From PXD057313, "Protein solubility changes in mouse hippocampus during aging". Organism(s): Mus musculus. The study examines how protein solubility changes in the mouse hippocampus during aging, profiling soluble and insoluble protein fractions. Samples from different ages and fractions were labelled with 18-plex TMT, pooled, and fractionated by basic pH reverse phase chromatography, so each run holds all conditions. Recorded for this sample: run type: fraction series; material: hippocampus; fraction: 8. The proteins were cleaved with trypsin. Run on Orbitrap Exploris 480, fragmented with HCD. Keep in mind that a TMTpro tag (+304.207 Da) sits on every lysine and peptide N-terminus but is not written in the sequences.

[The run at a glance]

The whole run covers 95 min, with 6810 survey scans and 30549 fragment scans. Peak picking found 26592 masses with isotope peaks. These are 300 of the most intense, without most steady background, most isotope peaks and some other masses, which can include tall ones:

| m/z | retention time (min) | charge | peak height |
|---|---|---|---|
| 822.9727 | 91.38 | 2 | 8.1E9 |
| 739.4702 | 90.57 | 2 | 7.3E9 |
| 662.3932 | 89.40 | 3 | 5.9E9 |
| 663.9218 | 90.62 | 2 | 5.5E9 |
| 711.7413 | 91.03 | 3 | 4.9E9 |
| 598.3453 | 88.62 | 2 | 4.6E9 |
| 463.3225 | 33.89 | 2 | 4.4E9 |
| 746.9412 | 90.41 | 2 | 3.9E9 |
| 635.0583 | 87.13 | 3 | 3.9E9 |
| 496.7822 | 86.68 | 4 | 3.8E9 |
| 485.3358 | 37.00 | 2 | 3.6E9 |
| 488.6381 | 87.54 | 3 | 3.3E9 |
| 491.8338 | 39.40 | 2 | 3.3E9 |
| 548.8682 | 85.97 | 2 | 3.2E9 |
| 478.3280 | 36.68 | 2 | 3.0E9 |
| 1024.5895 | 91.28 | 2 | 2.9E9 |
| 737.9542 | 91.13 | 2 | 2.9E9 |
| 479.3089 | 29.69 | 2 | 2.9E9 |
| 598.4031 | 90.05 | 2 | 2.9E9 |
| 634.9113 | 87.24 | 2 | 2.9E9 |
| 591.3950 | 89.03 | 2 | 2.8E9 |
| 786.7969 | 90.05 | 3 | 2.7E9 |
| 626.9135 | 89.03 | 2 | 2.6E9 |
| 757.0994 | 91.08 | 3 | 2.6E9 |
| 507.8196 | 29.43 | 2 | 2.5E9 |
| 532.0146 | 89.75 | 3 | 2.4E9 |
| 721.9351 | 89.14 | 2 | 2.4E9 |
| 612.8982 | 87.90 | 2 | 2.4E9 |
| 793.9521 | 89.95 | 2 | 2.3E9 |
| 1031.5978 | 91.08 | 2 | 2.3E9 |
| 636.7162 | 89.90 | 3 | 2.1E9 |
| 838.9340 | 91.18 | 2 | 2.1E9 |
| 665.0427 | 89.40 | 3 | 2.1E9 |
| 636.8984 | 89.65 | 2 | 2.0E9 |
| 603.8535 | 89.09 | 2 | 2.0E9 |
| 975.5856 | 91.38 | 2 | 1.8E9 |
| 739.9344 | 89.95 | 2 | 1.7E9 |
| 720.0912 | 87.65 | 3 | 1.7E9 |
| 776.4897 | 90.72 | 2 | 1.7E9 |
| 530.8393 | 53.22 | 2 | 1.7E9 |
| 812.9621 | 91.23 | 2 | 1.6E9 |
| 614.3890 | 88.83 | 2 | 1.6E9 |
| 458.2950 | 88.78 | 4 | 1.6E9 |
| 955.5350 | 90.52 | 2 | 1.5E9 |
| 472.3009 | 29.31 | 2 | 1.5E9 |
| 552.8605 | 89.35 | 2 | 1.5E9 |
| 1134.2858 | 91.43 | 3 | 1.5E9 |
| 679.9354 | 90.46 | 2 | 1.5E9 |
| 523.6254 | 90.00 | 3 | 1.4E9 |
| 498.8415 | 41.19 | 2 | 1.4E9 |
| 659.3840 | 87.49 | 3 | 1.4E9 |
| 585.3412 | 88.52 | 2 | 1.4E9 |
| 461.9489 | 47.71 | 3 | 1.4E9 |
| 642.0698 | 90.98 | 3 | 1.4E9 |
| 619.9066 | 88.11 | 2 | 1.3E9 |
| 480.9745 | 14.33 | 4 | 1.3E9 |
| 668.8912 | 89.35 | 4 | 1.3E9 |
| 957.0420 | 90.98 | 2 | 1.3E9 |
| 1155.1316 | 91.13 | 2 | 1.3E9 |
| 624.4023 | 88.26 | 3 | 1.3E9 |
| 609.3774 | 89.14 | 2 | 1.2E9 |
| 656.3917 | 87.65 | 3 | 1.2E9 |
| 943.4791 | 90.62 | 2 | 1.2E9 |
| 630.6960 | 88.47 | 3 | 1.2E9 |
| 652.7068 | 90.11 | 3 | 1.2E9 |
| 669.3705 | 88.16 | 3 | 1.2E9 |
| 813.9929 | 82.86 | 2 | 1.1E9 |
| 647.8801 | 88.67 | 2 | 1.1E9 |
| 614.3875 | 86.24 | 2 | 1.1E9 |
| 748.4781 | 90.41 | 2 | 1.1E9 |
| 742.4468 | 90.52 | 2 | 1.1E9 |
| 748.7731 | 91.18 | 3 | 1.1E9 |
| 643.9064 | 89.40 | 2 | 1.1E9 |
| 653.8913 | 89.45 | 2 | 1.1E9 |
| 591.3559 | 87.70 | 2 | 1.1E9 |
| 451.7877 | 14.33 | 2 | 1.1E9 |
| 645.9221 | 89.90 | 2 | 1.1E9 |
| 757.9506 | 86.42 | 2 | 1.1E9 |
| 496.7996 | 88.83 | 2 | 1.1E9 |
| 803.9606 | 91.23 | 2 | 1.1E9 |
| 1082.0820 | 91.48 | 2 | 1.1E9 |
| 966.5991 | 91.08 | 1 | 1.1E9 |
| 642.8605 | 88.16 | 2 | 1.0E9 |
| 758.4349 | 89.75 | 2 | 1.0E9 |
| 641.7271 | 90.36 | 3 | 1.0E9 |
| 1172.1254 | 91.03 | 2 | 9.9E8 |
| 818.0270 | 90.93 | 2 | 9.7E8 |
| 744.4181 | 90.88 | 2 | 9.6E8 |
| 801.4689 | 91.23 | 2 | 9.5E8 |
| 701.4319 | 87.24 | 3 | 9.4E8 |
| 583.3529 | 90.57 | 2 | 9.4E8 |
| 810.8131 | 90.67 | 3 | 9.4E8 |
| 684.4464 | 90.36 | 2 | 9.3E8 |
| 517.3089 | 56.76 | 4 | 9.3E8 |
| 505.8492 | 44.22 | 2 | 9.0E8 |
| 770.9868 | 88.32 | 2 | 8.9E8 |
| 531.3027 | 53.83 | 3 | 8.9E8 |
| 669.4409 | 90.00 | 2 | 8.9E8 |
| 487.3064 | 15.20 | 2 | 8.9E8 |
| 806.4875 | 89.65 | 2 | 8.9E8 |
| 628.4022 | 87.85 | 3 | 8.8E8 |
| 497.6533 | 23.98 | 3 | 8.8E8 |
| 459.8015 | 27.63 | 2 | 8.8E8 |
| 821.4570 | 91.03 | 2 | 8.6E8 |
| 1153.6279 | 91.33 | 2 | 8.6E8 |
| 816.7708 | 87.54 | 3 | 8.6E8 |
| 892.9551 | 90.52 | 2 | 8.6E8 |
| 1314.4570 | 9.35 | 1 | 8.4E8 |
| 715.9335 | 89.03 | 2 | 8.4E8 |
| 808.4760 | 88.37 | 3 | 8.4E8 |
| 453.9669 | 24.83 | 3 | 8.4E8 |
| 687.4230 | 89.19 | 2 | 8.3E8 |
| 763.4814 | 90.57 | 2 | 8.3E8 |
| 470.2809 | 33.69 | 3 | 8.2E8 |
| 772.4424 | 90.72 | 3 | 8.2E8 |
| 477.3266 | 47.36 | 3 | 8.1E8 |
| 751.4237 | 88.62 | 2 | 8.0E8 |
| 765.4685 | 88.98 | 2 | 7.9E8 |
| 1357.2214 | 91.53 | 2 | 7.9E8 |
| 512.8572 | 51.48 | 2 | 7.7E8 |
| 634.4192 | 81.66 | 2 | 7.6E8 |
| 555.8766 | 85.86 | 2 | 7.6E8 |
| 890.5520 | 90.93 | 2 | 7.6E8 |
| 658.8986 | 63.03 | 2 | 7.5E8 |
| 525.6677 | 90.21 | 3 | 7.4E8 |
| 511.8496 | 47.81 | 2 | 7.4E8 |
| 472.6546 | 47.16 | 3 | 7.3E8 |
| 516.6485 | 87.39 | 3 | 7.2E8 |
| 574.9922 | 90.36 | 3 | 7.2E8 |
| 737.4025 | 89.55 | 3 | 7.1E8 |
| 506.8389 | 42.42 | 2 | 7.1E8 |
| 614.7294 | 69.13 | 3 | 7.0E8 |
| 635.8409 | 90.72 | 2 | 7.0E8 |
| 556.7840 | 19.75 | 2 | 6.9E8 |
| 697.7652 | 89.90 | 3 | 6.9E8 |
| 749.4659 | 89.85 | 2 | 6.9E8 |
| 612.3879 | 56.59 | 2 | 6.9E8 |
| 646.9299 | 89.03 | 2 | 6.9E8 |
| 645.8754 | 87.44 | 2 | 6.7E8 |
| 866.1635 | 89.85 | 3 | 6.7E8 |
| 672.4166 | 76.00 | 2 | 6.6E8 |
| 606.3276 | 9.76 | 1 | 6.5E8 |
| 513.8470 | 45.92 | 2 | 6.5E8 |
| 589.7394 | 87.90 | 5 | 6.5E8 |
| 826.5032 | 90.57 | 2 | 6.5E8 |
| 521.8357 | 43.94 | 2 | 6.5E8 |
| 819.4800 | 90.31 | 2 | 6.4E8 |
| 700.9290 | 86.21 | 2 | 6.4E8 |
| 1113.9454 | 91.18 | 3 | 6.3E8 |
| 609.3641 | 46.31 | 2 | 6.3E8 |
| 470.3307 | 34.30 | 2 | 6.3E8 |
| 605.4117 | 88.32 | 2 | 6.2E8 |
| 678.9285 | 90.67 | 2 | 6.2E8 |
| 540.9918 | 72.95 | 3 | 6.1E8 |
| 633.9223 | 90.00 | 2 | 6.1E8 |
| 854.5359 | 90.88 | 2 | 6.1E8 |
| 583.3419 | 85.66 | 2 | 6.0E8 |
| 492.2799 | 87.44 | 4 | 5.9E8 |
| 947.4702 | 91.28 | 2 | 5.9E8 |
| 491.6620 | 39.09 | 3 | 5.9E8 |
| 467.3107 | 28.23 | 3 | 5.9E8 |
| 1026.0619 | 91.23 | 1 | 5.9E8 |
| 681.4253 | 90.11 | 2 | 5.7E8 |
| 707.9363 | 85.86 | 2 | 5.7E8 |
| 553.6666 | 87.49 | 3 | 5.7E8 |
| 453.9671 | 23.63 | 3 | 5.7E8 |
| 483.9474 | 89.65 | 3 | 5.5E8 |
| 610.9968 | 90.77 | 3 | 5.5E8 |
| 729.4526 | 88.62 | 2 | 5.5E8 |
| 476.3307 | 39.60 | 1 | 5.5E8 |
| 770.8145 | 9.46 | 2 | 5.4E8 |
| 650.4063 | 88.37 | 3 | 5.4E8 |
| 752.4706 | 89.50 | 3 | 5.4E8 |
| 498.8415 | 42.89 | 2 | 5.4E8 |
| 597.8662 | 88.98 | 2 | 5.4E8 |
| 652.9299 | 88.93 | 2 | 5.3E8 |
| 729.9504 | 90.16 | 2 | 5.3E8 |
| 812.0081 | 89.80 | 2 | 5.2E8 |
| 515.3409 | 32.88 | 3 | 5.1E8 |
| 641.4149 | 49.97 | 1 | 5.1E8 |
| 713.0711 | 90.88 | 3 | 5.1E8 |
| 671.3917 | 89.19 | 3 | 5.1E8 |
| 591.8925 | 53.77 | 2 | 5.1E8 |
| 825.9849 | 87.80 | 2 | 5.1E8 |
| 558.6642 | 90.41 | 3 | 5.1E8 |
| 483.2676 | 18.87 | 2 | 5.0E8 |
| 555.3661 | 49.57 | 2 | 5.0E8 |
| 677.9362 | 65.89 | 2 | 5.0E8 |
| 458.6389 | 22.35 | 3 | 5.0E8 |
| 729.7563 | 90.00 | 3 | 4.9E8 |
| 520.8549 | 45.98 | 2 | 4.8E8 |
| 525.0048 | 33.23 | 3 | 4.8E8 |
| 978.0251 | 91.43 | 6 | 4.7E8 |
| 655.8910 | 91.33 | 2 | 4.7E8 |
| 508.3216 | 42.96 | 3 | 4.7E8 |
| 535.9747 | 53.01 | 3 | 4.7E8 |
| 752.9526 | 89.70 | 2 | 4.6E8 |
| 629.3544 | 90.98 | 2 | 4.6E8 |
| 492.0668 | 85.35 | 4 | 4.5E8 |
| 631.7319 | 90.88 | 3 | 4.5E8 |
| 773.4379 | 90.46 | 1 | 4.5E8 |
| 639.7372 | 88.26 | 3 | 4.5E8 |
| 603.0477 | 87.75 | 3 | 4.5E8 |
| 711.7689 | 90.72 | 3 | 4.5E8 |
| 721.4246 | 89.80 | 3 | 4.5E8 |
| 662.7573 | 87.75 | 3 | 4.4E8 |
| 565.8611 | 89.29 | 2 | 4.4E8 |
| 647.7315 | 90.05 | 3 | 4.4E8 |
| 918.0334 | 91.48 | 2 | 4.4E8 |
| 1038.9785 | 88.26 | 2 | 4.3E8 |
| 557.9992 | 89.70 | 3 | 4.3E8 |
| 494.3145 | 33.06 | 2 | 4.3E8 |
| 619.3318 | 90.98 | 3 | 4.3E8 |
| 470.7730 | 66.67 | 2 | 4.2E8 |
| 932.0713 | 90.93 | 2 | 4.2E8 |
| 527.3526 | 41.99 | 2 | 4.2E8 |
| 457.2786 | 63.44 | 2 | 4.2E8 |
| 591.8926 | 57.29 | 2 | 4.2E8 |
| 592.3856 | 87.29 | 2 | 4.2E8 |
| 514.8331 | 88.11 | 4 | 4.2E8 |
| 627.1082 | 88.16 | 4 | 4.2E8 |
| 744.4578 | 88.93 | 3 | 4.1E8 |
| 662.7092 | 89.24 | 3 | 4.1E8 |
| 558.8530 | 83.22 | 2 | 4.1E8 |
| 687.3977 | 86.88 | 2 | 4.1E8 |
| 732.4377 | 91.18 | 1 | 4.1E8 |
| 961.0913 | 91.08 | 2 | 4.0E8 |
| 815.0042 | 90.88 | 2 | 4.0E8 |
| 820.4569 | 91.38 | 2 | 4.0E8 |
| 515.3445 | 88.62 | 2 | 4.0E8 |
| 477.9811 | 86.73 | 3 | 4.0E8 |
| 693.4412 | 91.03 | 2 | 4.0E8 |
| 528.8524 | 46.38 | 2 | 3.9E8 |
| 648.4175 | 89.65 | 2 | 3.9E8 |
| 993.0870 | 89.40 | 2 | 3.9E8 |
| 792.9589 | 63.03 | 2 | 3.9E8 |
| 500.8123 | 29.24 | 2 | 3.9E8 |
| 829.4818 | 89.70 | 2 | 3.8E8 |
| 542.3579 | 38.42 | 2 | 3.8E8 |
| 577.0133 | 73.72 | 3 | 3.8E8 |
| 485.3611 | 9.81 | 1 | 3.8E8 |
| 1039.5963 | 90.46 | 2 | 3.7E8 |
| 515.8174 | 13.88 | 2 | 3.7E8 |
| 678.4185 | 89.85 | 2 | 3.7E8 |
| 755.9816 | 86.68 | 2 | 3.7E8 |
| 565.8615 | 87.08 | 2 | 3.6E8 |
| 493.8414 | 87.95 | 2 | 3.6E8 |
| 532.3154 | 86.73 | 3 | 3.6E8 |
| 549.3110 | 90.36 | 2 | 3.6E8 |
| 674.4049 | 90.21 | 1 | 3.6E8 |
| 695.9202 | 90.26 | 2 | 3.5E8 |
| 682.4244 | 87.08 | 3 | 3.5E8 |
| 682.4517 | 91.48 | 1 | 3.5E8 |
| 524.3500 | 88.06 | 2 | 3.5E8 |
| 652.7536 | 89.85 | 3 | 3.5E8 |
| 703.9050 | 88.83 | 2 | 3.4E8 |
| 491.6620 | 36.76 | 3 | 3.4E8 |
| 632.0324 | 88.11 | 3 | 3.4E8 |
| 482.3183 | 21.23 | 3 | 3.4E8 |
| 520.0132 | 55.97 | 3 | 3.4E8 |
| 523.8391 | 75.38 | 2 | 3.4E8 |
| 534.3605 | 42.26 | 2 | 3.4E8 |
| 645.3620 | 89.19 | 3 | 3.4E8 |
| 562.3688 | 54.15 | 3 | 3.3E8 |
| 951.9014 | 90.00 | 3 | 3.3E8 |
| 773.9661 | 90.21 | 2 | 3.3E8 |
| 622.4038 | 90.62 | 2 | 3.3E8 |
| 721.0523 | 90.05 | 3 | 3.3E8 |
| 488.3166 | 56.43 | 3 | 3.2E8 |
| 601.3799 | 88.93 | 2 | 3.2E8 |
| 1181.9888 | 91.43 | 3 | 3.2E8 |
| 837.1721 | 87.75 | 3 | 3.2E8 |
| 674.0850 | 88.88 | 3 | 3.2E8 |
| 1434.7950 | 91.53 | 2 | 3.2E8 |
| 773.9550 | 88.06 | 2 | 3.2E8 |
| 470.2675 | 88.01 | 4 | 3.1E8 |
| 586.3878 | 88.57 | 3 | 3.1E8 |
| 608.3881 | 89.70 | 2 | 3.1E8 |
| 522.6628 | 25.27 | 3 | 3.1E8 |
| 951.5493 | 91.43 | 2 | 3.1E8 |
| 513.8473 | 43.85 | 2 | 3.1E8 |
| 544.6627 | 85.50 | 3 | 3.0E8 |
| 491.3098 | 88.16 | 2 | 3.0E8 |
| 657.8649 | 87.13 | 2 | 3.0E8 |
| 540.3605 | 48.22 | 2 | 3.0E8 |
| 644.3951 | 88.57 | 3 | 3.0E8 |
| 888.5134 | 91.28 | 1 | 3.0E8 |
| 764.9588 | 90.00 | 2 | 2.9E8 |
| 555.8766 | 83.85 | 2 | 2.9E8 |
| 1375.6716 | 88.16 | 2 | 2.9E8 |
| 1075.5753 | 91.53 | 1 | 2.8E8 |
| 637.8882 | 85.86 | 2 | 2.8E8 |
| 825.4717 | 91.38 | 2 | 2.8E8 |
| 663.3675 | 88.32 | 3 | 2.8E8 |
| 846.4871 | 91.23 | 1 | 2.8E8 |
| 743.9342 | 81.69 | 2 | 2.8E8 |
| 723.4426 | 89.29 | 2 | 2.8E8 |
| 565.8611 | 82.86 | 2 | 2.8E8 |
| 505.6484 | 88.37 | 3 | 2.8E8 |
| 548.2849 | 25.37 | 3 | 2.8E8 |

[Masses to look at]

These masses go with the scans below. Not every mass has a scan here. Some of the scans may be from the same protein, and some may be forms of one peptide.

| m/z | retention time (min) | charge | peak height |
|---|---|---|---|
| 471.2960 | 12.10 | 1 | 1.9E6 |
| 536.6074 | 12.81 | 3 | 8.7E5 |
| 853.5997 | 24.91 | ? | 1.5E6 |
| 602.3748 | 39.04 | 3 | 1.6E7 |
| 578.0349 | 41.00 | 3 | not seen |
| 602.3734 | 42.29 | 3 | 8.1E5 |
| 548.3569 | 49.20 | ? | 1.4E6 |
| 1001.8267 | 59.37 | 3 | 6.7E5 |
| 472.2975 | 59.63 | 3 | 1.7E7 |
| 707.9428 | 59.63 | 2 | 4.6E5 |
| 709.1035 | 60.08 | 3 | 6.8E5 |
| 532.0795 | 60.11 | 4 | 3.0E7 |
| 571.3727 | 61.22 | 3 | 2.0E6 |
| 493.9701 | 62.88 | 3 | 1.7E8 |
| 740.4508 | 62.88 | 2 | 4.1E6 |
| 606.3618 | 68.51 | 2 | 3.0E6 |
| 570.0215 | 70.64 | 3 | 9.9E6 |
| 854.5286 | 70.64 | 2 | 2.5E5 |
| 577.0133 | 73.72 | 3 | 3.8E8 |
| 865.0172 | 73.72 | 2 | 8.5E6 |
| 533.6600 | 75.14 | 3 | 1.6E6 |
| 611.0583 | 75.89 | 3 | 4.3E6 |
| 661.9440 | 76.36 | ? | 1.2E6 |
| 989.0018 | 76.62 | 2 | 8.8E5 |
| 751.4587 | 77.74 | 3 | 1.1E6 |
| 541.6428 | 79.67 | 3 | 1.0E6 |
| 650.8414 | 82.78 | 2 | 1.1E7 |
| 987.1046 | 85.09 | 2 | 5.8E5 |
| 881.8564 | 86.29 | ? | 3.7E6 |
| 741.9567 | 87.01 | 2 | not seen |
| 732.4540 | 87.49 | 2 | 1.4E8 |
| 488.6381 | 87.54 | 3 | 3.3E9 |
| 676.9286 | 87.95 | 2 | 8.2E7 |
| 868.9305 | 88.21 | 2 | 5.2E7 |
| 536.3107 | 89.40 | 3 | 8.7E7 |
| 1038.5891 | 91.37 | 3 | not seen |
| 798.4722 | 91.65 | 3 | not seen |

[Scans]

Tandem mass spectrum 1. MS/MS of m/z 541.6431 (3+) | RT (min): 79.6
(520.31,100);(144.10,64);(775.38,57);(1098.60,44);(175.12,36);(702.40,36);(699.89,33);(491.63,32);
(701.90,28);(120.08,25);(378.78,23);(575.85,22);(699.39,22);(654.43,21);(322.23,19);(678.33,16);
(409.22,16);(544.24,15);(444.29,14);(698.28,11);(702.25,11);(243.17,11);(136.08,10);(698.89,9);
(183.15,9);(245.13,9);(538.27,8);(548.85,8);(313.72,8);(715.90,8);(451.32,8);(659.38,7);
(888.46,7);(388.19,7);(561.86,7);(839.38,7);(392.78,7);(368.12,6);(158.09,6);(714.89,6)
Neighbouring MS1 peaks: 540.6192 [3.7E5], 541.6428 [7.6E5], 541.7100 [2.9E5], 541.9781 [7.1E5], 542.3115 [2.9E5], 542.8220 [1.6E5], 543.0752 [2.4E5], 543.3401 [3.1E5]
Assignment: RPIIPGM[+15.9949]EFSR, 0.90
Identified fragments: 120.08 (immonium F), 158.09 (y1-NH3), 175.12 (y1), 245.13 (y2-NH3), 392.78 (b4^2+), 409.22 (y3), 520.31 (parent-CH4SO^3+), 538.27 (y4), 654.43 (b3-NH3), 678.33 (y6-CH4SO), 715.90 (b10-H2O^2+), 775.38 (y7-CH4SO), 839.38 (y7), 888.46 (y8-CH4SO), 1098.60 (y10-CH4SO)

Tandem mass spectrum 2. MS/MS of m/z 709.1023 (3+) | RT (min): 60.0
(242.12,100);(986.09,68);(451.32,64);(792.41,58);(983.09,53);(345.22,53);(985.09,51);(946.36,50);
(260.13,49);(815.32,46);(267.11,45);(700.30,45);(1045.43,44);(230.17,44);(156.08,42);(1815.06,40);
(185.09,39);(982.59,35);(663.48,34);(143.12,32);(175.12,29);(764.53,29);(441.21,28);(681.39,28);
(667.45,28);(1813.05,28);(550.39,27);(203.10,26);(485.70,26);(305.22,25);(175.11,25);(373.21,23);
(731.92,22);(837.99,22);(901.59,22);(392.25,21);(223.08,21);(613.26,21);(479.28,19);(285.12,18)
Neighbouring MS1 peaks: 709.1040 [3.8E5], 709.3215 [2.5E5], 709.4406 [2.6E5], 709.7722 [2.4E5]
Assignment: SSPTDKHTLVK, 0.99
Identified fragments: 305.22 (tag ion), 392.25 (b1), 451.32 (y1), 479.28 (b2), 550.39 (y2), 663.48 (y3), 667.45 (y6^2+), 681.39 (b7^2+), 731.92 (b8^2+), 764.53 (y4), 792.41 (b5), 837.99 (b10^2+), 901.59 (y5)

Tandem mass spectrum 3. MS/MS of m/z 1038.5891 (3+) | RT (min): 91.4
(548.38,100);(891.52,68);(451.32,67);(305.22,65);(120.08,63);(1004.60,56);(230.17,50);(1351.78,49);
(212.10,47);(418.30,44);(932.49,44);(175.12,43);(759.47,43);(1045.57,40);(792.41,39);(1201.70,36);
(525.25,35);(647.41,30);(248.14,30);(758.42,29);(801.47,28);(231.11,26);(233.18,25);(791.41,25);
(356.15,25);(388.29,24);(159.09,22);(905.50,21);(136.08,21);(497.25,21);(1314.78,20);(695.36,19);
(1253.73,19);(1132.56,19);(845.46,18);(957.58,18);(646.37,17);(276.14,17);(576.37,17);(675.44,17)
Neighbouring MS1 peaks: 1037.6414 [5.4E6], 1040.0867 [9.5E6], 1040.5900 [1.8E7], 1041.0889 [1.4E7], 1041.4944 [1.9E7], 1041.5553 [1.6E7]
Assignment: IASVTDIPEEFHVSLLTPTPNPK, 0.90
Identified fragments: 120.08 (immonium F), 305.22 (tag ion), 356.15 (internal PEE), 418.30 (b1), 451.32 (y1), 548.38 (y2), 576.37 (b3), 675.44 (b4), 759.47 (y4), 891.52 (b6), 957.58 (y6), 1004.60 (b7)

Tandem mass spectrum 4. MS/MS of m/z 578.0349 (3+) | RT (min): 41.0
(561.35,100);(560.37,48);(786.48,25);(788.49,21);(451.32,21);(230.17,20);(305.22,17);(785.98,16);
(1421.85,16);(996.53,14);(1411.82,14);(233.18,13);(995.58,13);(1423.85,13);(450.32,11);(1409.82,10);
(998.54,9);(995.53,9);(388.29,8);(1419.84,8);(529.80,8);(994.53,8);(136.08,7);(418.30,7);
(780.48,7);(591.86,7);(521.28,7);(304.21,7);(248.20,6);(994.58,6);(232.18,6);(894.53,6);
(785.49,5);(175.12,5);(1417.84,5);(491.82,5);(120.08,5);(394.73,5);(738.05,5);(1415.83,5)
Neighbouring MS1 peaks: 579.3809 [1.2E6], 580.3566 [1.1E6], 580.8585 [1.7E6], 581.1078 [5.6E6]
Assignment: KTNTEVK, 0.90
Identified fragments: 305.22 (tag ion), 451.32 (y1), 591.86 (b5^2+), 780.48 (y4), 894.53 (y5), 995.58 (y6)

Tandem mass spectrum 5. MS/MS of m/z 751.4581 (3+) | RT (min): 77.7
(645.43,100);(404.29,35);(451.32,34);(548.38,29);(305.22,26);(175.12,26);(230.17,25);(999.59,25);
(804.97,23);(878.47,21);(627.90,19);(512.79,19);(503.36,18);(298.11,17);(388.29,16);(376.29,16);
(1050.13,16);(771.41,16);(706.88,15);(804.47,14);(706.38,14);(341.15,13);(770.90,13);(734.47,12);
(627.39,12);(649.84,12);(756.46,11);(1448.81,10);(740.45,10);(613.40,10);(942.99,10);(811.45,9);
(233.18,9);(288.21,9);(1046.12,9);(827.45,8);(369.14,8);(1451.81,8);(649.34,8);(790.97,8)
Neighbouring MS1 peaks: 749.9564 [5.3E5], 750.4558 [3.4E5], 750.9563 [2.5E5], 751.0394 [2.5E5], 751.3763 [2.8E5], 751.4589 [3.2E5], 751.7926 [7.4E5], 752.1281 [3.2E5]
Assignment: VVGSSSKPQEPPK, 0.99
Identified fragments: 305.22 (tag ion), 376.29 (a1), 404.29 (b1), 451.32 (y1), 503.36 (b2), 548.38 (y2), 627.39 (b7^2+), 645.43 (y3), 756.46 (y4-H2O), 804.47 (b10^2+), 804.97 (b10^2+ 13C), 999.59 (y6)

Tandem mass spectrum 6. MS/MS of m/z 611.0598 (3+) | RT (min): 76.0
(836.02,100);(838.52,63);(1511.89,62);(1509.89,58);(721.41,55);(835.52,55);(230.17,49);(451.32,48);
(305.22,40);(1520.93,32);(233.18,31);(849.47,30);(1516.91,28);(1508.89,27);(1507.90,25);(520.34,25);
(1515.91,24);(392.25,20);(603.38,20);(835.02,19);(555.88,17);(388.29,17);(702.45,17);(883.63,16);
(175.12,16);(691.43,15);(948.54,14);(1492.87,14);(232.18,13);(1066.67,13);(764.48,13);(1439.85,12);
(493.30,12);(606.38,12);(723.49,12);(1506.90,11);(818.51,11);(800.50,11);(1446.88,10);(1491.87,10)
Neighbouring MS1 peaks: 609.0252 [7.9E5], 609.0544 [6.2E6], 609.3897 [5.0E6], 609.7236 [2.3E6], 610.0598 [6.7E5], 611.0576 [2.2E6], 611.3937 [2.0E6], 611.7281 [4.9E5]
Assignment: STLDQVKK, 0.99
Identified fragments: 305.22 (tag ion), 392.25 (b1), 451.32 (y1), 493.30 (b2), 555.88 (y4^2+), 606.38 (b3), 721.41 (b4), 849.47 (b5), 883.63 (y2), 948.54 (b6)

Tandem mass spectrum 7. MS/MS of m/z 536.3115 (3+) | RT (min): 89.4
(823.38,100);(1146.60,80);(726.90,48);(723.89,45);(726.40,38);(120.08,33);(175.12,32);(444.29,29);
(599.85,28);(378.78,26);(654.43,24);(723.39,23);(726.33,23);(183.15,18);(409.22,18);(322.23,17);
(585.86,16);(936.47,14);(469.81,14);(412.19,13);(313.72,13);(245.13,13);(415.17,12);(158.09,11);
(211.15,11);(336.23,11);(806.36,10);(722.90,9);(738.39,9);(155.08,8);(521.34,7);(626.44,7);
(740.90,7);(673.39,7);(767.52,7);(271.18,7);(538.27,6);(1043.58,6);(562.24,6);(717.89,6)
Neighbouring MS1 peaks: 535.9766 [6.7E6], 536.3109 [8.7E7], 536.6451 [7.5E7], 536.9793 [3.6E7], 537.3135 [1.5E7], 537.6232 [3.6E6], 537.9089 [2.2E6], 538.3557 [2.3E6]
Compared with scan 1, the neutral mass is about 15.99 Da lighter. The peaks in common include that scan's y1, y3 and y4. Moved by the same mass: scan 1's y7 to 823.38.
Assignment: RPIIPGMEFSR, 0.99
Identified fragments: 120.08 (immonium F), 155.08 (internal PG), 158.09 (y1-NH3), 175.12 (y1), 183.15 (internal PI-CO), 211.15 (internal PI), 245.13 (y2-NH3), 271.18 (b2-NH3^2+), 336.23 (b3^2+), 409.22 (y3), 412.19 (y7^2+), 415.17 (internal PGME), 469.81 (b6^2+), 538.27 (y4), 562.24 (internal PGMEF), 599.85 (b8^2+), 654.43 (b3-NH3), 673.39 (b9^2+), 726.33 (y6), 767.52 (b4-NH3), 806.36 (y7-NH3), 823.38 (y7), 936.47 (y8), 1146.60 (y10)

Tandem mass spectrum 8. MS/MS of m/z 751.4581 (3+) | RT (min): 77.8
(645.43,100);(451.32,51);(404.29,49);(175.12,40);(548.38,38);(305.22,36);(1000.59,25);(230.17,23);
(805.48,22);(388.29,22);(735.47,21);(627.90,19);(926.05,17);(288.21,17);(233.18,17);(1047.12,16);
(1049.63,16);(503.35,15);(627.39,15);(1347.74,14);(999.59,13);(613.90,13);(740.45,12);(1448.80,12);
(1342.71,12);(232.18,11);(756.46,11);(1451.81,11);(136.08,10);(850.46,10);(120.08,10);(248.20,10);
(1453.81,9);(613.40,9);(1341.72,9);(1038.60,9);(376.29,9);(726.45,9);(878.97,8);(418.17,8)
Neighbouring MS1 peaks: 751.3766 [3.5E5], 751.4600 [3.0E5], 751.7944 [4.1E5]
Same precursor as scan 5 and at about the same time. Recurring here: that scan's b1, b2, b7^2+, y1, y2, y3 and y6.
Assignment: VVGSSSKPQEPPK, 0.99
Identified fragments: 305.22 (tag ion), 376.29 (a1), 404.29 (b1), 451.32 (y1), 503.35 (b2), 548.38 (y2), 627.39 (b7^2+), 627.90 (b7^2+ 13C), 645.43 (y3), 756.46 (y4-H2O), 999.59 (y6)

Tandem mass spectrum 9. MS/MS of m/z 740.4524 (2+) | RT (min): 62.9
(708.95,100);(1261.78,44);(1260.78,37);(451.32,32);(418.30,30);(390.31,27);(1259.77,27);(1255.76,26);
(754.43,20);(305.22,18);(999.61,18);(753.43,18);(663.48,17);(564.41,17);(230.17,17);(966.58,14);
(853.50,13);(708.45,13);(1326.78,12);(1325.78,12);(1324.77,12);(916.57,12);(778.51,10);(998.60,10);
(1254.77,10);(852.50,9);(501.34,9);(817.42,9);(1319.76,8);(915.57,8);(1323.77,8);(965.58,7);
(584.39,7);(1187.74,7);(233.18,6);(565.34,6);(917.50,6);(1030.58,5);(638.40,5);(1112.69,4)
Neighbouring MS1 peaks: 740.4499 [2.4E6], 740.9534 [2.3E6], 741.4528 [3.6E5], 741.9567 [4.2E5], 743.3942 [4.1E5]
Assignment: IM[+15.9949]HDVIK, 0.99
Identified fragments: 305.22 (tag ion), 390.31 (a1), 418.30 (b1), 451.32 (y1), 501.34 (b2-CH4SO), 564.41 (y2), 565.34 (b2), 638.40 (b3-CH4SO), 663.48 (y3), 708.45 (parent-CH4SO^2+), 753.43 (b4-CH4SO), 778.51 (y4), 817.42 (b4), 852.50 (b5-CH4SO), 915.57 (y5), 965.58 (b6-CH4SO), 998.60 (y6-CH4SO)

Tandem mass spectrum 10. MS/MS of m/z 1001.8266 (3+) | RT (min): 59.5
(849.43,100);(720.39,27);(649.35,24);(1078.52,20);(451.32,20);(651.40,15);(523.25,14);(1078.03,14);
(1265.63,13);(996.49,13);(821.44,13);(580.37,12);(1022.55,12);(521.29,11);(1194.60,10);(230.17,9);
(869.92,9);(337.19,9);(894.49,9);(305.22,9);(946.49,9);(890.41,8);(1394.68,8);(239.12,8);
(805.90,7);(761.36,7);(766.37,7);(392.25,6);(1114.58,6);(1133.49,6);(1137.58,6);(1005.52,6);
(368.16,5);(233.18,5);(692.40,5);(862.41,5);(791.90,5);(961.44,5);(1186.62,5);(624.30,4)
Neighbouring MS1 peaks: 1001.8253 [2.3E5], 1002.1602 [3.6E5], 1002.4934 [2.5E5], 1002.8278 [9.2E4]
Assignment: SEQAEPPAAADTHEAGDQNEAEK, 0.99
Identified fragments: 239.12 (internal TH), 305.22 (tag ion), 337.19 (internal PPAA), 368.16 (internal THE), 392.25 (b1), 451.32 (y1), 521.29 (b2), 523.25 (internal PPAAAD), 580.37 (y2), 649.35 (b3), 651.40 (y3), 692.40 (a4), 720.39 (b4), 766.37 (y11^2+), 821.44 (a5), 849.43 (b5), 869.92 (b14^2+), 894.49 (y5), 946.49 (b6), 1005.52 (y6-NH3), 1022.55 (y6), 1078.03 (y18^2+), 1078.52 (y18^2+ 13C), 1114.58 (b8), 1137.58 (y7), 1194.60 (y8), 1265.63 (y9), 1394.68 (y10)

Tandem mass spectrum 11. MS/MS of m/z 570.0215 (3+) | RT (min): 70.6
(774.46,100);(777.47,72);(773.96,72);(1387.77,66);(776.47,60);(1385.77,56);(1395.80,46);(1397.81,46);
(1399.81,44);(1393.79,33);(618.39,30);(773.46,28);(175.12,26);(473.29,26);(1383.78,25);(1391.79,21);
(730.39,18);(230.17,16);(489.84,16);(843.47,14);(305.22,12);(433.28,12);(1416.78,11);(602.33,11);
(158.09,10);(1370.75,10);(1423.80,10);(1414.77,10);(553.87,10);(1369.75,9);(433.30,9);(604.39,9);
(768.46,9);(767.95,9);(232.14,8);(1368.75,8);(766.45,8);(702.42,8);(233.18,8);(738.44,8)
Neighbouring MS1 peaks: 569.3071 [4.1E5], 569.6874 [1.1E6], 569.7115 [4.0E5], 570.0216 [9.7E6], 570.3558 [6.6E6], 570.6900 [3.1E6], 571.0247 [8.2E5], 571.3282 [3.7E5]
Assignment: QKLQELQGR, 0.99
Identified fragments: 158.09 (y1-NH3), 175.12 (y1), 232.14 (y2), 305.22 (tag ion), 433.28 (b1), 433.30 (b2^2+), 473.29 (y4), 489.84 (b3^2+), 553.87 (b4^2+), 602.33 (y5), 618.39 (b5^2+), 730.39 (y6), 843.47 (y7)

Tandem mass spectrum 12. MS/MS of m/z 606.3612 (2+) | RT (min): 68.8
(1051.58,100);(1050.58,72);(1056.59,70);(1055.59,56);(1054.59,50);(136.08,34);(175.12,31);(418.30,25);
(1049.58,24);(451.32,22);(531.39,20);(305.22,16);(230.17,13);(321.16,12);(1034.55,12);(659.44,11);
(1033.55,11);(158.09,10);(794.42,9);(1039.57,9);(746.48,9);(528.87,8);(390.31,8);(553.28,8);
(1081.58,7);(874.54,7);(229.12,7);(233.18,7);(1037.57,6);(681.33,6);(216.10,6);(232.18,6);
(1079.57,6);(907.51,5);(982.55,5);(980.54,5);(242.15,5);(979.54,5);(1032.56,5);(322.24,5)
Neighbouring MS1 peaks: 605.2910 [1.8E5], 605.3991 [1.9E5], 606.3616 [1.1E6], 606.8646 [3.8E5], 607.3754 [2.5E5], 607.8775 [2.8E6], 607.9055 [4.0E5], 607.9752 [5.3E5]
Assignment: LLQSQYR, 0.98
Identified fragments: 136.08 (immonium Y), 158.09 (y1-NH3), 175.12 (y1), 305.22 (tag ion), 321.16 (y2-NH3), 390.31 (a1), 418.30 (b1), 531.39 (b2), 553.28 (y4), 659.44 (b3), 681.33 (y5), 746.48 (b4), 794.42 (y6), 874.54 (b5)

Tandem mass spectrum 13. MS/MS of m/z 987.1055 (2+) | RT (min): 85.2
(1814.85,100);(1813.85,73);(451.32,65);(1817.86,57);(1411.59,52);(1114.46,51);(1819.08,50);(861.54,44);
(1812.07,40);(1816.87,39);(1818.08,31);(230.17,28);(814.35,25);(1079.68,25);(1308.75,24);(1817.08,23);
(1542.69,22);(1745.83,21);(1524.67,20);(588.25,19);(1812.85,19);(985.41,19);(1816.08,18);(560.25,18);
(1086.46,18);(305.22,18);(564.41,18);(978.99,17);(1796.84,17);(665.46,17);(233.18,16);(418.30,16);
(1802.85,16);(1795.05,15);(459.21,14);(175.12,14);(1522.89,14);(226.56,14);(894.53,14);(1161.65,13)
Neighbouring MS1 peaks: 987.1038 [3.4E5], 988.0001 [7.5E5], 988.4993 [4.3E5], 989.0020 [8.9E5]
Assignment: LNKDNDTLK, 0.99
Identified fragments: 305.22 (tag ion), 418.30 (b1), 451.32 (y1), 564.41 (y2), 665.46 (y3), 894.53 (y5), 1079.68 (b4), 1308.75 (b6), 1522.89 (b8)

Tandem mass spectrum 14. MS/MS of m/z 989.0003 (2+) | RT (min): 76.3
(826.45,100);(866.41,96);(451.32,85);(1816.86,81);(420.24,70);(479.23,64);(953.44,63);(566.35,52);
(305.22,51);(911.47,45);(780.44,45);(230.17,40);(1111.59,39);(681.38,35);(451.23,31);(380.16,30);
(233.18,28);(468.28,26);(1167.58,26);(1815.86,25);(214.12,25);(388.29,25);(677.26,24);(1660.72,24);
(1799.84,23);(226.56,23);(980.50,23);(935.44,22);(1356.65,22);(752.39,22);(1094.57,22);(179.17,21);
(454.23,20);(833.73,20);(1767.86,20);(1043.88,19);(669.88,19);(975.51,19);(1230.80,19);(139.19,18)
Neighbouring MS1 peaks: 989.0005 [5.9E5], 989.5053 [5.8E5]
Assignment: DTTEDSITEDDK, 0.99
Identified fragments: 305.22 (tag ion), 420.24 (b1), 451.32 (y1), 566.35 (y2), 681.38 (y3), 866.41 (b5), 911.47 (y5), 935.44 (b6-H2O), 953.44 (b6), 980.50 (parent-NH3^2+), 1111.59 (y7), 1167.58 (b8)

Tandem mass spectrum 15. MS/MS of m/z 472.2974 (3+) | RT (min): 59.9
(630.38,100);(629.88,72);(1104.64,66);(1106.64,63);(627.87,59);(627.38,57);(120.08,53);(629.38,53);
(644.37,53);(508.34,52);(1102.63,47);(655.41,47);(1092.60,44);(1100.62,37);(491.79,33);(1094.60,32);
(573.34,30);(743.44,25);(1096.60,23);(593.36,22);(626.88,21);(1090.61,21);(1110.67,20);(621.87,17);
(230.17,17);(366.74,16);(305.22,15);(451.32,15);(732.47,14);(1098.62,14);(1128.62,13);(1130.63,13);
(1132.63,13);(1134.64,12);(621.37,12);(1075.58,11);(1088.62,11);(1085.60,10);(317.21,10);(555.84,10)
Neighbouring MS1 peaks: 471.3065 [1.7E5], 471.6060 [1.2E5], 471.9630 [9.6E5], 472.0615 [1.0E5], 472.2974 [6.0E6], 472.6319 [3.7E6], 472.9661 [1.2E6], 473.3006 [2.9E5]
Assignment: REAVFGK, 0.95
Identified fragments: 120.08 (immonium F), 305.22 (tag ion), 451.32 (y1), 508.34 (y2), 573.34 (b2-NH3), 644.37 (b3-NH3), 655.41 (y3), 743.44 (b4-NH3)

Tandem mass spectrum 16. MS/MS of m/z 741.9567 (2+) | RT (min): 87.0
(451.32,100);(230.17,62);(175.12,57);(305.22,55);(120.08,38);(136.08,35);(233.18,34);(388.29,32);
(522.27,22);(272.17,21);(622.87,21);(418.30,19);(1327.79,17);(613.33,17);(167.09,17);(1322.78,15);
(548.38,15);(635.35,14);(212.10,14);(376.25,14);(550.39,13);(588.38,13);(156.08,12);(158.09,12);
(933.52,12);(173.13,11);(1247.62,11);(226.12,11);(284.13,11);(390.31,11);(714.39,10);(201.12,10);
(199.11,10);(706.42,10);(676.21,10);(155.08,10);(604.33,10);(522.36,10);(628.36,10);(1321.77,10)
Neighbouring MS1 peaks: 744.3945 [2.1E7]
Assignment: MAQVAQVK, 0.90
Identified fragments: 305.22 (tag ion), 451.32 (y1), 550.39 (y2), 635.35 (b3), 933.52 (b6)

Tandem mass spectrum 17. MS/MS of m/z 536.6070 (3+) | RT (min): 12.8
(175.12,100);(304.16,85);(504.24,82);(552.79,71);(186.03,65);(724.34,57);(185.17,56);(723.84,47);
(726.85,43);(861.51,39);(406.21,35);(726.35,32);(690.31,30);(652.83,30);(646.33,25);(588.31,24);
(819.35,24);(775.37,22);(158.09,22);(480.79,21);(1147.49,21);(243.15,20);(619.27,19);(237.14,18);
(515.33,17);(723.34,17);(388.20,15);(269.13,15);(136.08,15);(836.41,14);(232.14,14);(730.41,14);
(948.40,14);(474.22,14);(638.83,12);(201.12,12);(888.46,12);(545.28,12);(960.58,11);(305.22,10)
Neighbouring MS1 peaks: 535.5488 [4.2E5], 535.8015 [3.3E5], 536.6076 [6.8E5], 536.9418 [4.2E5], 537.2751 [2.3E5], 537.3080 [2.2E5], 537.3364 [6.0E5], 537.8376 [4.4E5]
Assignment: RAQEEADAEER, 0.99
Identified fragments: 158.09 (y1-NH3), 175.12 (y1), 304.16 (y2), 305.22 (tag ion), 504.24 (y4), 515.33 (b2-NH3), 552.79 (b7^2+), 588.31 (b8^2+), 619.27 (y5), 652.83 (b9^2+), 690.31 (y6), 819.35 (y7), 948.40 (y8), 1147.49 (y10)

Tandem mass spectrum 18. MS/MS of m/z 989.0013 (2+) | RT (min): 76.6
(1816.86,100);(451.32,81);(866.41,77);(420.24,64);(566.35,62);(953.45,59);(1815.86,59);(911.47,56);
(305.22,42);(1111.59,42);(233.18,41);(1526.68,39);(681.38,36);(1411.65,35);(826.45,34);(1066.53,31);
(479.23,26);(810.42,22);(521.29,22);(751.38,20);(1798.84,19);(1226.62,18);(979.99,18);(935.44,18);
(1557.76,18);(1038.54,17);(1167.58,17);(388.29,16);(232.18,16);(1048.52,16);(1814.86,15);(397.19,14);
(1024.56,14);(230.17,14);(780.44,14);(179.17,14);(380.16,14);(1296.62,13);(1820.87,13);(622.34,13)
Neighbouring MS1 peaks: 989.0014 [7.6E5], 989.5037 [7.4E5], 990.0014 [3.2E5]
The same precursor as scan 14 and at about the same time. The peaks in common include that scan's b5, b6, b8, y1, y2, y3, y5 and y7.
Assignment: DTTEDSITEDDK, 0.99
Identified fragments: 305.22 (tag ion), 420.24 (b1), 451.32 (y1), 521.29 (b2), 566.35 (y2), 622.34 (b3), 681.38 (y3), 751.38 (b4), 810.42 (y4), 866.41 (b5), 911.47 (y5), 935.44 (b6-H2O), 953.45 (b6), 979.99 (parent-H2O^2+), 1024.56 (y6), 1038.54 (a7), 1048.52 (b7-H2O), 1066.53 (b7), 1111.59 (y7), 1167.58 (b8), 1226.62 (y8), 1296.62 (b9), 1411.65 (b10), 1526.68 (b11), 1557.76 (y11)

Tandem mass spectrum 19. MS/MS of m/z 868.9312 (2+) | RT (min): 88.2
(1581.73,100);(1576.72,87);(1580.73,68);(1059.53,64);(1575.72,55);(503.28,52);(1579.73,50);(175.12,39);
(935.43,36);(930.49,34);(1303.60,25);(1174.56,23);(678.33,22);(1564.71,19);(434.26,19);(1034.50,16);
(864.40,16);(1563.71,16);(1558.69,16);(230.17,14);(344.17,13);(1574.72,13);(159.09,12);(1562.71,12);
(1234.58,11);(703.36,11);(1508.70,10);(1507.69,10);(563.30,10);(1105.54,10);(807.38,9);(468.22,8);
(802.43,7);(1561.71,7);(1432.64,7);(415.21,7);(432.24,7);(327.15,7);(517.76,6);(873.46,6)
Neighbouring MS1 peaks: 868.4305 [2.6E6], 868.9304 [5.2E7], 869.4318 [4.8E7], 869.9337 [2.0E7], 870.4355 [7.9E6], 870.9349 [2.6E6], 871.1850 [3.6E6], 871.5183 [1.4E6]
Assignment: EEDEGAVAEAAWR, 0.99
Identified fragments: 159.09 (immonium W), 175.12 (y1), 344.17 (y2-NH3), 415.21 (y3-NH3), 432.24 (y3), 434.26 (b1), 503.28 (y4), 563.30 (b2), 678.33 (b3), 703.36 (y6), 802.43 (y7), 807.38 (b4), 864.40 (b5), 873.46 (y8), 930.49 (y9), 935.43 (b6), 1034.50 (b7), 1059.53 (y10), 1105.54 (b8), 1174.56 (y11), 1234.58 (b9), 1303.60 (y12)

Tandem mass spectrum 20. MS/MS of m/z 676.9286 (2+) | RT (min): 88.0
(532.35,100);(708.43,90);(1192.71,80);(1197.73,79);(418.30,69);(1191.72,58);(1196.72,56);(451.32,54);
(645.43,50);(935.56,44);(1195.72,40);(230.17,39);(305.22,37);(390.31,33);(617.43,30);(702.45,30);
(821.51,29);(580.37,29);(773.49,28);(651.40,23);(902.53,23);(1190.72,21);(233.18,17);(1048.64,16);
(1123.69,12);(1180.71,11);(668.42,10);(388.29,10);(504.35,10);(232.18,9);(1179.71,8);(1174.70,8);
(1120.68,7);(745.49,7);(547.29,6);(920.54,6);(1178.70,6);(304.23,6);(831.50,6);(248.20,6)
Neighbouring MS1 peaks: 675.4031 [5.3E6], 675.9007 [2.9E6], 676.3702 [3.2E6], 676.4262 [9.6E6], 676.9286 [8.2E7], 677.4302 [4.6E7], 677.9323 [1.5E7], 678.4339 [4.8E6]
Assignment: LNIGAEK, 0.99
Identified fragments: 305.22 (tag ion), 390.31 (a1), 418.30 (b1), 451.32 (y1), 504.35 (a2), 532.35 (b2), 580.37 (y2), 617.43 (a3), 645.43 (b3), 651.40 (y3), 668.42 (parent-NH3^2+), 702.45 (b4), 708.43 (y4), 745.49 (a5), 773.49 (b5), 821.51 (y5), 902.53 (b6), 935.56 (y6)

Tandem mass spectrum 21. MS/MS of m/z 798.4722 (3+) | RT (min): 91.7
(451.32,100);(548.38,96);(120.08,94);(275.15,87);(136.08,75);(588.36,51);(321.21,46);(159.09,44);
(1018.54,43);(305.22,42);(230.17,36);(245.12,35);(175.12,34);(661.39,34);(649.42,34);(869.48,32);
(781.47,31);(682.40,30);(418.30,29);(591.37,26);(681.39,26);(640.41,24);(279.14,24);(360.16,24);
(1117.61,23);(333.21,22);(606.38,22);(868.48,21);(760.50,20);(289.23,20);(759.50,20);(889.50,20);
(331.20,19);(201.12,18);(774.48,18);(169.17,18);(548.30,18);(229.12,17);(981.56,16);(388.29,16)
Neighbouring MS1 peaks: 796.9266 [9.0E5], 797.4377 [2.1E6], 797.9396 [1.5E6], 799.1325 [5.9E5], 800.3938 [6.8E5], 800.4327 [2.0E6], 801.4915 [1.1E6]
Assignment: NEILDEVISLSQVTPK, 0.99
Identified fragments: 305.22 (tag ion), 451.32 (y1), 548.30 (b2), 548.38 (y2), 649.42 (y3), 661.39 (b3), 774.48 (b4), 889.50 (b5), 1018.54 (b6), 1117.61 (b7)

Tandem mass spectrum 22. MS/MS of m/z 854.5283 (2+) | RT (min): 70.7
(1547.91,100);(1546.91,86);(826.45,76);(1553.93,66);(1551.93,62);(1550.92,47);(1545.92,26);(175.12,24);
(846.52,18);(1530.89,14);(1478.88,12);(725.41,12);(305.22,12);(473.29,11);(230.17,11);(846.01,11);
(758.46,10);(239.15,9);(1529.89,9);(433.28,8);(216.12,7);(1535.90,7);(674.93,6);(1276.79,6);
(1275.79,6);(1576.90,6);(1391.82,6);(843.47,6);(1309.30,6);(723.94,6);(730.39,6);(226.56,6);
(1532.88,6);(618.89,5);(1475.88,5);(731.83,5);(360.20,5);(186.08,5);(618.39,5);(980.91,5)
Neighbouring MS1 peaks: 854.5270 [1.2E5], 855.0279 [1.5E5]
The same neutral mass as scan 11, in a different charge state and at about the same time. The peaks in common include that scan's b1, b5^2+, y1, y4, y6 and y7.
Assignment: QKLQELQGR, 0.99
Identified fragments: 175.12 (y1), 305.22 (tag ion), 360.20 (y3), 433.28 (b1), 473.29 (y4), 618.39 (b5^2+), 618.89 (b5^2+ 13C), 674.93 (b6^2+), 730.39 (y6), 826.45 (y7-NH3), 843.47 (y7), 846.01 (parent-NH3^2+), 846.52 (parent-NH3^2+ 13C), 1275.79 (y8), 1276.79 (y8 13C)

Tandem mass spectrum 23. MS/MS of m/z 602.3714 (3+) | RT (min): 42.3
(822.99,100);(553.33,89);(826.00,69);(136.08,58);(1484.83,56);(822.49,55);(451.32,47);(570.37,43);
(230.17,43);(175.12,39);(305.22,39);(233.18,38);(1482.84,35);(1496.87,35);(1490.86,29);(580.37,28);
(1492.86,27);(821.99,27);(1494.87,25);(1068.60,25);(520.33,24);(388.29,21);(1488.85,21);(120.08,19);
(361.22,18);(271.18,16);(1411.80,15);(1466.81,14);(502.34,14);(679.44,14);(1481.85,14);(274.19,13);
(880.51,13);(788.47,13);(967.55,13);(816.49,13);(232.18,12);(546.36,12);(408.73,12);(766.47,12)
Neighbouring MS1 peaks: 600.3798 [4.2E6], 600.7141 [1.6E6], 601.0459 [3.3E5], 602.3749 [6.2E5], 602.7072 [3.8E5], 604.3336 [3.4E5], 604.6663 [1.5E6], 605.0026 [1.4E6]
Assignment: KTSNSVEK, 0.90
Identified fragments: 305.22 (tag ion), 451.32 (y1), 520.33 (b4^2+), 580.37 (y2), 679.44 (y3), 766.47 (y4), 880.51 (y5), 967.55 (y6), 1068.60 (y7)

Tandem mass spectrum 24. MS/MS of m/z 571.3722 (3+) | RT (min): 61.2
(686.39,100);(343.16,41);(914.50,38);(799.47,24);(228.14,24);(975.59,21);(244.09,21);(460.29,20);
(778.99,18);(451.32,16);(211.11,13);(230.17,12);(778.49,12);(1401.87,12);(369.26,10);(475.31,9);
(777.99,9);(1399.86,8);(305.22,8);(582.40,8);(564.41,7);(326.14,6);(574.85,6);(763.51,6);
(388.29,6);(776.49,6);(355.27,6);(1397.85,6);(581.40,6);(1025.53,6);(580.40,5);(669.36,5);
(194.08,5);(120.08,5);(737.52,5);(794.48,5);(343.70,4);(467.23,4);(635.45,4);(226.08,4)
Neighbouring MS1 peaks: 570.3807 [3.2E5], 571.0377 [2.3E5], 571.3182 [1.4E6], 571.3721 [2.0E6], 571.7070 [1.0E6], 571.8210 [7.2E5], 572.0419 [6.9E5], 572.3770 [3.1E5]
Assignment: KPDQAIK, 0.99
Identified fragments: 305.22 (tag ion), 369.26 (b1^2+), 451.32 (y1), 475.31 (b3^2+), 564.41 (y2), 574.85 (b5^2+), 635.45 (y3), 737.52 (b1), 763.51 (y4), 975.59 (y6)

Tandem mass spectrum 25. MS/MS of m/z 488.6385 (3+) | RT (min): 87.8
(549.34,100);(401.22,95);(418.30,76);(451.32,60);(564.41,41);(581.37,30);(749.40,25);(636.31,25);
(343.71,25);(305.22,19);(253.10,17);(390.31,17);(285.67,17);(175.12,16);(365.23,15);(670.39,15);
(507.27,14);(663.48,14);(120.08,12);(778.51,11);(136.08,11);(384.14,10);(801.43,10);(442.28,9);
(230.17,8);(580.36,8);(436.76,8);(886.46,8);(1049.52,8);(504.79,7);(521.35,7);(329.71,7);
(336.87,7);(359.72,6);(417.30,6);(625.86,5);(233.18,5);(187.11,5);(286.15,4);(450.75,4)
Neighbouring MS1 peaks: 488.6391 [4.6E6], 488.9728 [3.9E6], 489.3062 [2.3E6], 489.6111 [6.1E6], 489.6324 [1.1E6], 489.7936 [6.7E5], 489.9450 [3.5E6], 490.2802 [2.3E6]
Compared with scan 9, the neutral mass is about 16.00 Da lighter. The peaks in common include that scan's b1, y1, y2, y3 and y4. Shifted by that mass: scan 9's b2 to 549.34, b4 to 801.43.
Assignment: IMHDVIK, 0.99
Identified fragments: 253.10 (internal HD), 305.22 (tag ion), 343.71 (b3^2+), 384.14 (internal MHD), 390.31 (a1), 401.22 (b4^2+), 418.30 (b1), 450.75 (b5^2+), 451.32 (y1), 521.35 (a2), 549.34 (b2), 564.41 (y2), 663.48 (y3), 778.51 (y4), 801.43 (b4)
Probable second peptide in the scan: LYHLEGFQR [z=3] - 175.12 (y1), 507.27 (y4), 581.37 (b2), 636.31 (y5), 749.40 (y6), 886.46 (y7), 1049.52 (y8)

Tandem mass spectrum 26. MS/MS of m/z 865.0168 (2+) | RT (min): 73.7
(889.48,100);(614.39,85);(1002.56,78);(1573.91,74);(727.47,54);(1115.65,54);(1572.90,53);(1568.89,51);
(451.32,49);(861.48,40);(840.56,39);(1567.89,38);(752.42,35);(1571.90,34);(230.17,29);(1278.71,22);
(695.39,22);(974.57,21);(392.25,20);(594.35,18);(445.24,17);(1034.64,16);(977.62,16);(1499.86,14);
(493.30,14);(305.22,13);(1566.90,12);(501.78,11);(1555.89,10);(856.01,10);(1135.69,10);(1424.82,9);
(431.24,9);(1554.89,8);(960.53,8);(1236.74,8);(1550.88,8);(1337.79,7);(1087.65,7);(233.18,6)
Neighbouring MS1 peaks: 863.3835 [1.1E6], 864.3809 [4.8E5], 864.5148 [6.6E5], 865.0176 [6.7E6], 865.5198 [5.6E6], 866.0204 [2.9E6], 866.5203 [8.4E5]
Assignment: STTTGHLIYK, 0.99
Identified fragments: 305.22 (tag ion), 392.25 (b1), 445.24 (b6^2+), 451.32 (y1), 493.30 (b2), 501.78 (b7^2+), 594.35 (b3), 614.39 (y2), 695.39 (b4), 727.47 (y3), 752.42 (b5), 840.56 (y4), 856.01 (parent-H2O^2+), 861.48 (a6), 889.48 (b6), 974.57 (a7), 977.62 (y5), 1002.56 (b7), 1034.64 (y6), 1087.65 (a8), 1115.65 (b8), 1135.69 (y7), 1236.74 (y8), 1278.71 (b9), 1337.79 (y9)

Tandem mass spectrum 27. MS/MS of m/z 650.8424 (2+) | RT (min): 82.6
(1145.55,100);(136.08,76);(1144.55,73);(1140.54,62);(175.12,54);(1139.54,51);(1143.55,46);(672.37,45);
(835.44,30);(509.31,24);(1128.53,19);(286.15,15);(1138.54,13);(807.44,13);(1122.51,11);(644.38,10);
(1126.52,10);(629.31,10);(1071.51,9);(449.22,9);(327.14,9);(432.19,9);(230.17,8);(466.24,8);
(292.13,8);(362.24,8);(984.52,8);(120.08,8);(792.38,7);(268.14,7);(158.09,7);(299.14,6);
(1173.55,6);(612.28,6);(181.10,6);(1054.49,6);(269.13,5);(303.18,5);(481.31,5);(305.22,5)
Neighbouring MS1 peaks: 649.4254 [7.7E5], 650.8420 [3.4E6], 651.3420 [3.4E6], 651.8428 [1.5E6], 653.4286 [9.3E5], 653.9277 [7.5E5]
Assignment: GFYYYQR, 0.99
Identified fragments: 120.08 (immonium F), 136.08 (immonium Y), 158.09 (y1-NH3), 175.12 (y1), 286.15 (y2-NH3), 292.13 (internal YQ), 299.14 (internal YY-CO), 303.18 (y2), 305.22 (tag ion), 327.14 (internal YY), 362.24 (b1), 449.22 (y3-NH3), 466.24 (y3), 481.31 (a2), 509.31 (b2), 612.28 (y4-NH3), 629.31 (y4), 644.38 (a3), 672.37 (b3), 792.38 (y5), 807.44 (a4), 835.44 (b4)

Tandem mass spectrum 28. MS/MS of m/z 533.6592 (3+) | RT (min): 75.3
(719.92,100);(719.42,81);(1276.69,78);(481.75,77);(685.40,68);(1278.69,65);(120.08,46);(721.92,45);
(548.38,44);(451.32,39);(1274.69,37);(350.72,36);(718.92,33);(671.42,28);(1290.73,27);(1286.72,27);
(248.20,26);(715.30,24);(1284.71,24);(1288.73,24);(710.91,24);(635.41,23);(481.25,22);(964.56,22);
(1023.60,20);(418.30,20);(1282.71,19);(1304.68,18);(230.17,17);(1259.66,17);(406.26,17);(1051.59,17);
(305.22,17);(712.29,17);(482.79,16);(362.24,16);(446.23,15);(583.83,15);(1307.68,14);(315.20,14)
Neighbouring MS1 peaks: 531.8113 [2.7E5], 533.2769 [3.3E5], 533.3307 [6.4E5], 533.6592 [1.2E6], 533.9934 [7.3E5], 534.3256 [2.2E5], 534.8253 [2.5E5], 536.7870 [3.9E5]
Assignment: IRNFESPK, 0.98
Identified fragments: 120.08 (immonium F), 305.22 (tag ion), 418.30 (b1), 451.32 (y1), 482.79 (b5^2+), 548.38 (y2), 635.41 (y3), 671.42 (b3-NH3), 964.56 (b5), 1023.60 (a6), 1051.59 (b6)

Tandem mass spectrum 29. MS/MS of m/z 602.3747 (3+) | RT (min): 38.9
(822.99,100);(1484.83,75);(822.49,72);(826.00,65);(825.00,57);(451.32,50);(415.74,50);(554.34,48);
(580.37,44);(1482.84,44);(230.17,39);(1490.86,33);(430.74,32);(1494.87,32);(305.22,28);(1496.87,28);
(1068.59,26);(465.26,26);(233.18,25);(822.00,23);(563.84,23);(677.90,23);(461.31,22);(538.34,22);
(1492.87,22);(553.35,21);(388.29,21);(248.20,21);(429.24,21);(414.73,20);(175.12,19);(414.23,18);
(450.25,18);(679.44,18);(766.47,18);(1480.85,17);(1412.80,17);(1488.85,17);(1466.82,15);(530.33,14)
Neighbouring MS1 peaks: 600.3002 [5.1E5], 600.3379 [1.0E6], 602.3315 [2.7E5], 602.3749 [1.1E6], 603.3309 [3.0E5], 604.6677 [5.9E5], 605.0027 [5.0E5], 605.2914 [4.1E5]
Same precursor as scan 23, but 3 min earlier. Shared peaks include scan 23's y1, y2, y3, y4 and y7.
Assignment: KTSNSVEK, 0.99
Identified fragments: 305.22 (tag ion), 451.32 (y1), 563.84 (b5^2+), 580.37 (y2), 677.90 (b7^2+), 679.44 (y3), 766.47 (y4), 1068.59 (y7)

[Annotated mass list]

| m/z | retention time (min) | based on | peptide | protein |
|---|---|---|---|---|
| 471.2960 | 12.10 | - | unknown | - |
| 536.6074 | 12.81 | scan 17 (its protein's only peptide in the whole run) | RAQEEADAEER | Vgf (rests on one peptide) |
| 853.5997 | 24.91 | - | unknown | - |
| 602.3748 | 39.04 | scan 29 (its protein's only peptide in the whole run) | KTSNSVEK | Bcas1 (rests on one peptide) |
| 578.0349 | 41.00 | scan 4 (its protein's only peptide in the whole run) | KTNTEVK | Tmsb15l (rests on one peptide) |
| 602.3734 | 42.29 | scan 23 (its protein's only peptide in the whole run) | KTSNSVEK | Bcas1 (rests on one peptide) |
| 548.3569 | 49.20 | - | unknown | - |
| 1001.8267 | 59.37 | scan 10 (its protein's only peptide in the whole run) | SEQAEPPAAADTHEAGDQNEAEK | Nherf1 (rests on one peptide) |
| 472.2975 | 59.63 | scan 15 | REAVFGK | Atp2b1 |
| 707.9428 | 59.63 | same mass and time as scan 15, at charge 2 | REAVFGK | Atp2b1 |
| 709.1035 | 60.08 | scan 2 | SSPTDKHTLVK | Atp2b1 (or a close relative) |
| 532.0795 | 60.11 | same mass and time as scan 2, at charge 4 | SSPTDKHTLVK | Atp2b1 (or a close relative) |
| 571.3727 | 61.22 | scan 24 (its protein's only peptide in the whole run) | KPDQAIK | Apeh (rests on one peptide) |
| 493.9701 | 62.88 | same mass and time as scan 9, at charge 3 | IM[+15.9949]HDVIK | Stxbp1 |
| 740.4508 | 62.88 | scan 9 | IM[+15.9949]HDVIK | Stxbp1 |
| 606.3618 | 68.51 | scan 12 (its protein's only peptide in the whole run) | LLQSQYR | Arhgef7 (rests on one peptide) |
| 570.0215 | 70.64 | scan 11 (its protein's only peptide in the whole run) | QKLQELQGR | Apoa1 (rests on one peptide) |
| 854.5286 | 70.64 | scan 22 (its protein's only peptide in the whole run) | QKLQELQGR | Apoa1 (rests on one peptide) |
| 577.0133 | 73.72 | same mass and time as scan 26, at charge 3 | STTTGHLIYK | Eef1a1 (or a close relative) |
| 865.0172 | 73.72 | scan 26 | STTTGHLIYK | Eef1a1 (or a close relative) |
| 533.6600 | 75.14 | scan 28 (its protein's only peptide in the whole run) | IRNFESPK | Pgm2l1 (rests on one peptide) |
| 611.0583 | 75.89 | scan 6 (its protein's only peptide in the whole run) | STLDQVKK | Zmat2 (rests on one peptide) |
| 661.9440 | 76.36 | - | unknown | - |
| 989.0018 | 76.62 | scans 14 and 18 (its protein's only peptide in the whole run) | DTTEDSITEDDK | Overexpressed in colon carcinoma 1 protein homolog (P0C913) (rests on one peptide) |
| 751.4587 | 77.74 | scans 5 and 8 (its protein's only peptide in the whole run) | VVGSSSKPQEPPK | Xrcc1 (rests on one peptide) |
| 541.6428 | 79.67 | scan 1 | RPIIPGM[+15.9949]EFSR | S1pr1 |
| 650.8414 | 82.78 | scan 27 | GFYYYQR | Opa1 |
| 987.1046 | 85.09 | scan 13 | LNKDNDTLK | Gorasp2 |
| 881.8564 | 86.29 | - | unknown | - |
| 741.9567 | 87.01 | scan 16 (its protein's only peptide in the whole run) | MAQVAQVK | Tm7sf3 (rests on one peptide) |
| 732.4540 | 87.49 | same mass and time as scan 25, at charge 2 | IMHDVIK | Stxbp1 |
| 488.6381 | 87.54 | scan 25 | IMHDVIK | Stxbp1 |
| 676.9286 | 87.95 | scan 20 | LNIGAEK | S1pr1 |
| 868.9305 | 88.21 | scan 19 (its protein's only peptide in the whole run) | EEDEGAVAEAAWR | Micu3 (rests on one peptide) |
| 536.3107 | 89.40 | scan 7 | RPIIPGMEFSR | S1pr1 |
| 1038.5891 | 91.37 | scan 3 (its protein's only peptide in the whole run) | IASVTDIPEEFHVSLLTPTPNPK | Aox3 (rests on one peptide) |
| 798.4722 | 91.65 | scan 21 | NEILDEVISLSQVTPK | Opa1 |

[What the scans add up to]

- Scans 1, 7 and 20: 2 peptides of Sphingosine 1-phosphate receptor 1 (S1pr1, O08530). These scans cover residues 35-41 and 342-352 of its 382 residues.
- Scans 2 and 15: 2 peptides of Plasma membrane calcium-transporting ATPase 1 (Atp2b1, G5E829). These scans cover residues 81-87 and 768-778 of its 1220 residues. 1 of the peptides could also come from a close relative.
- Scans 21 and 27: 2 peptides of Dynamin-like GTPase OPA1, mitochondrial (Opa1, P58281). These scans cover residues 599-614 and 859-865 of its 960 residues.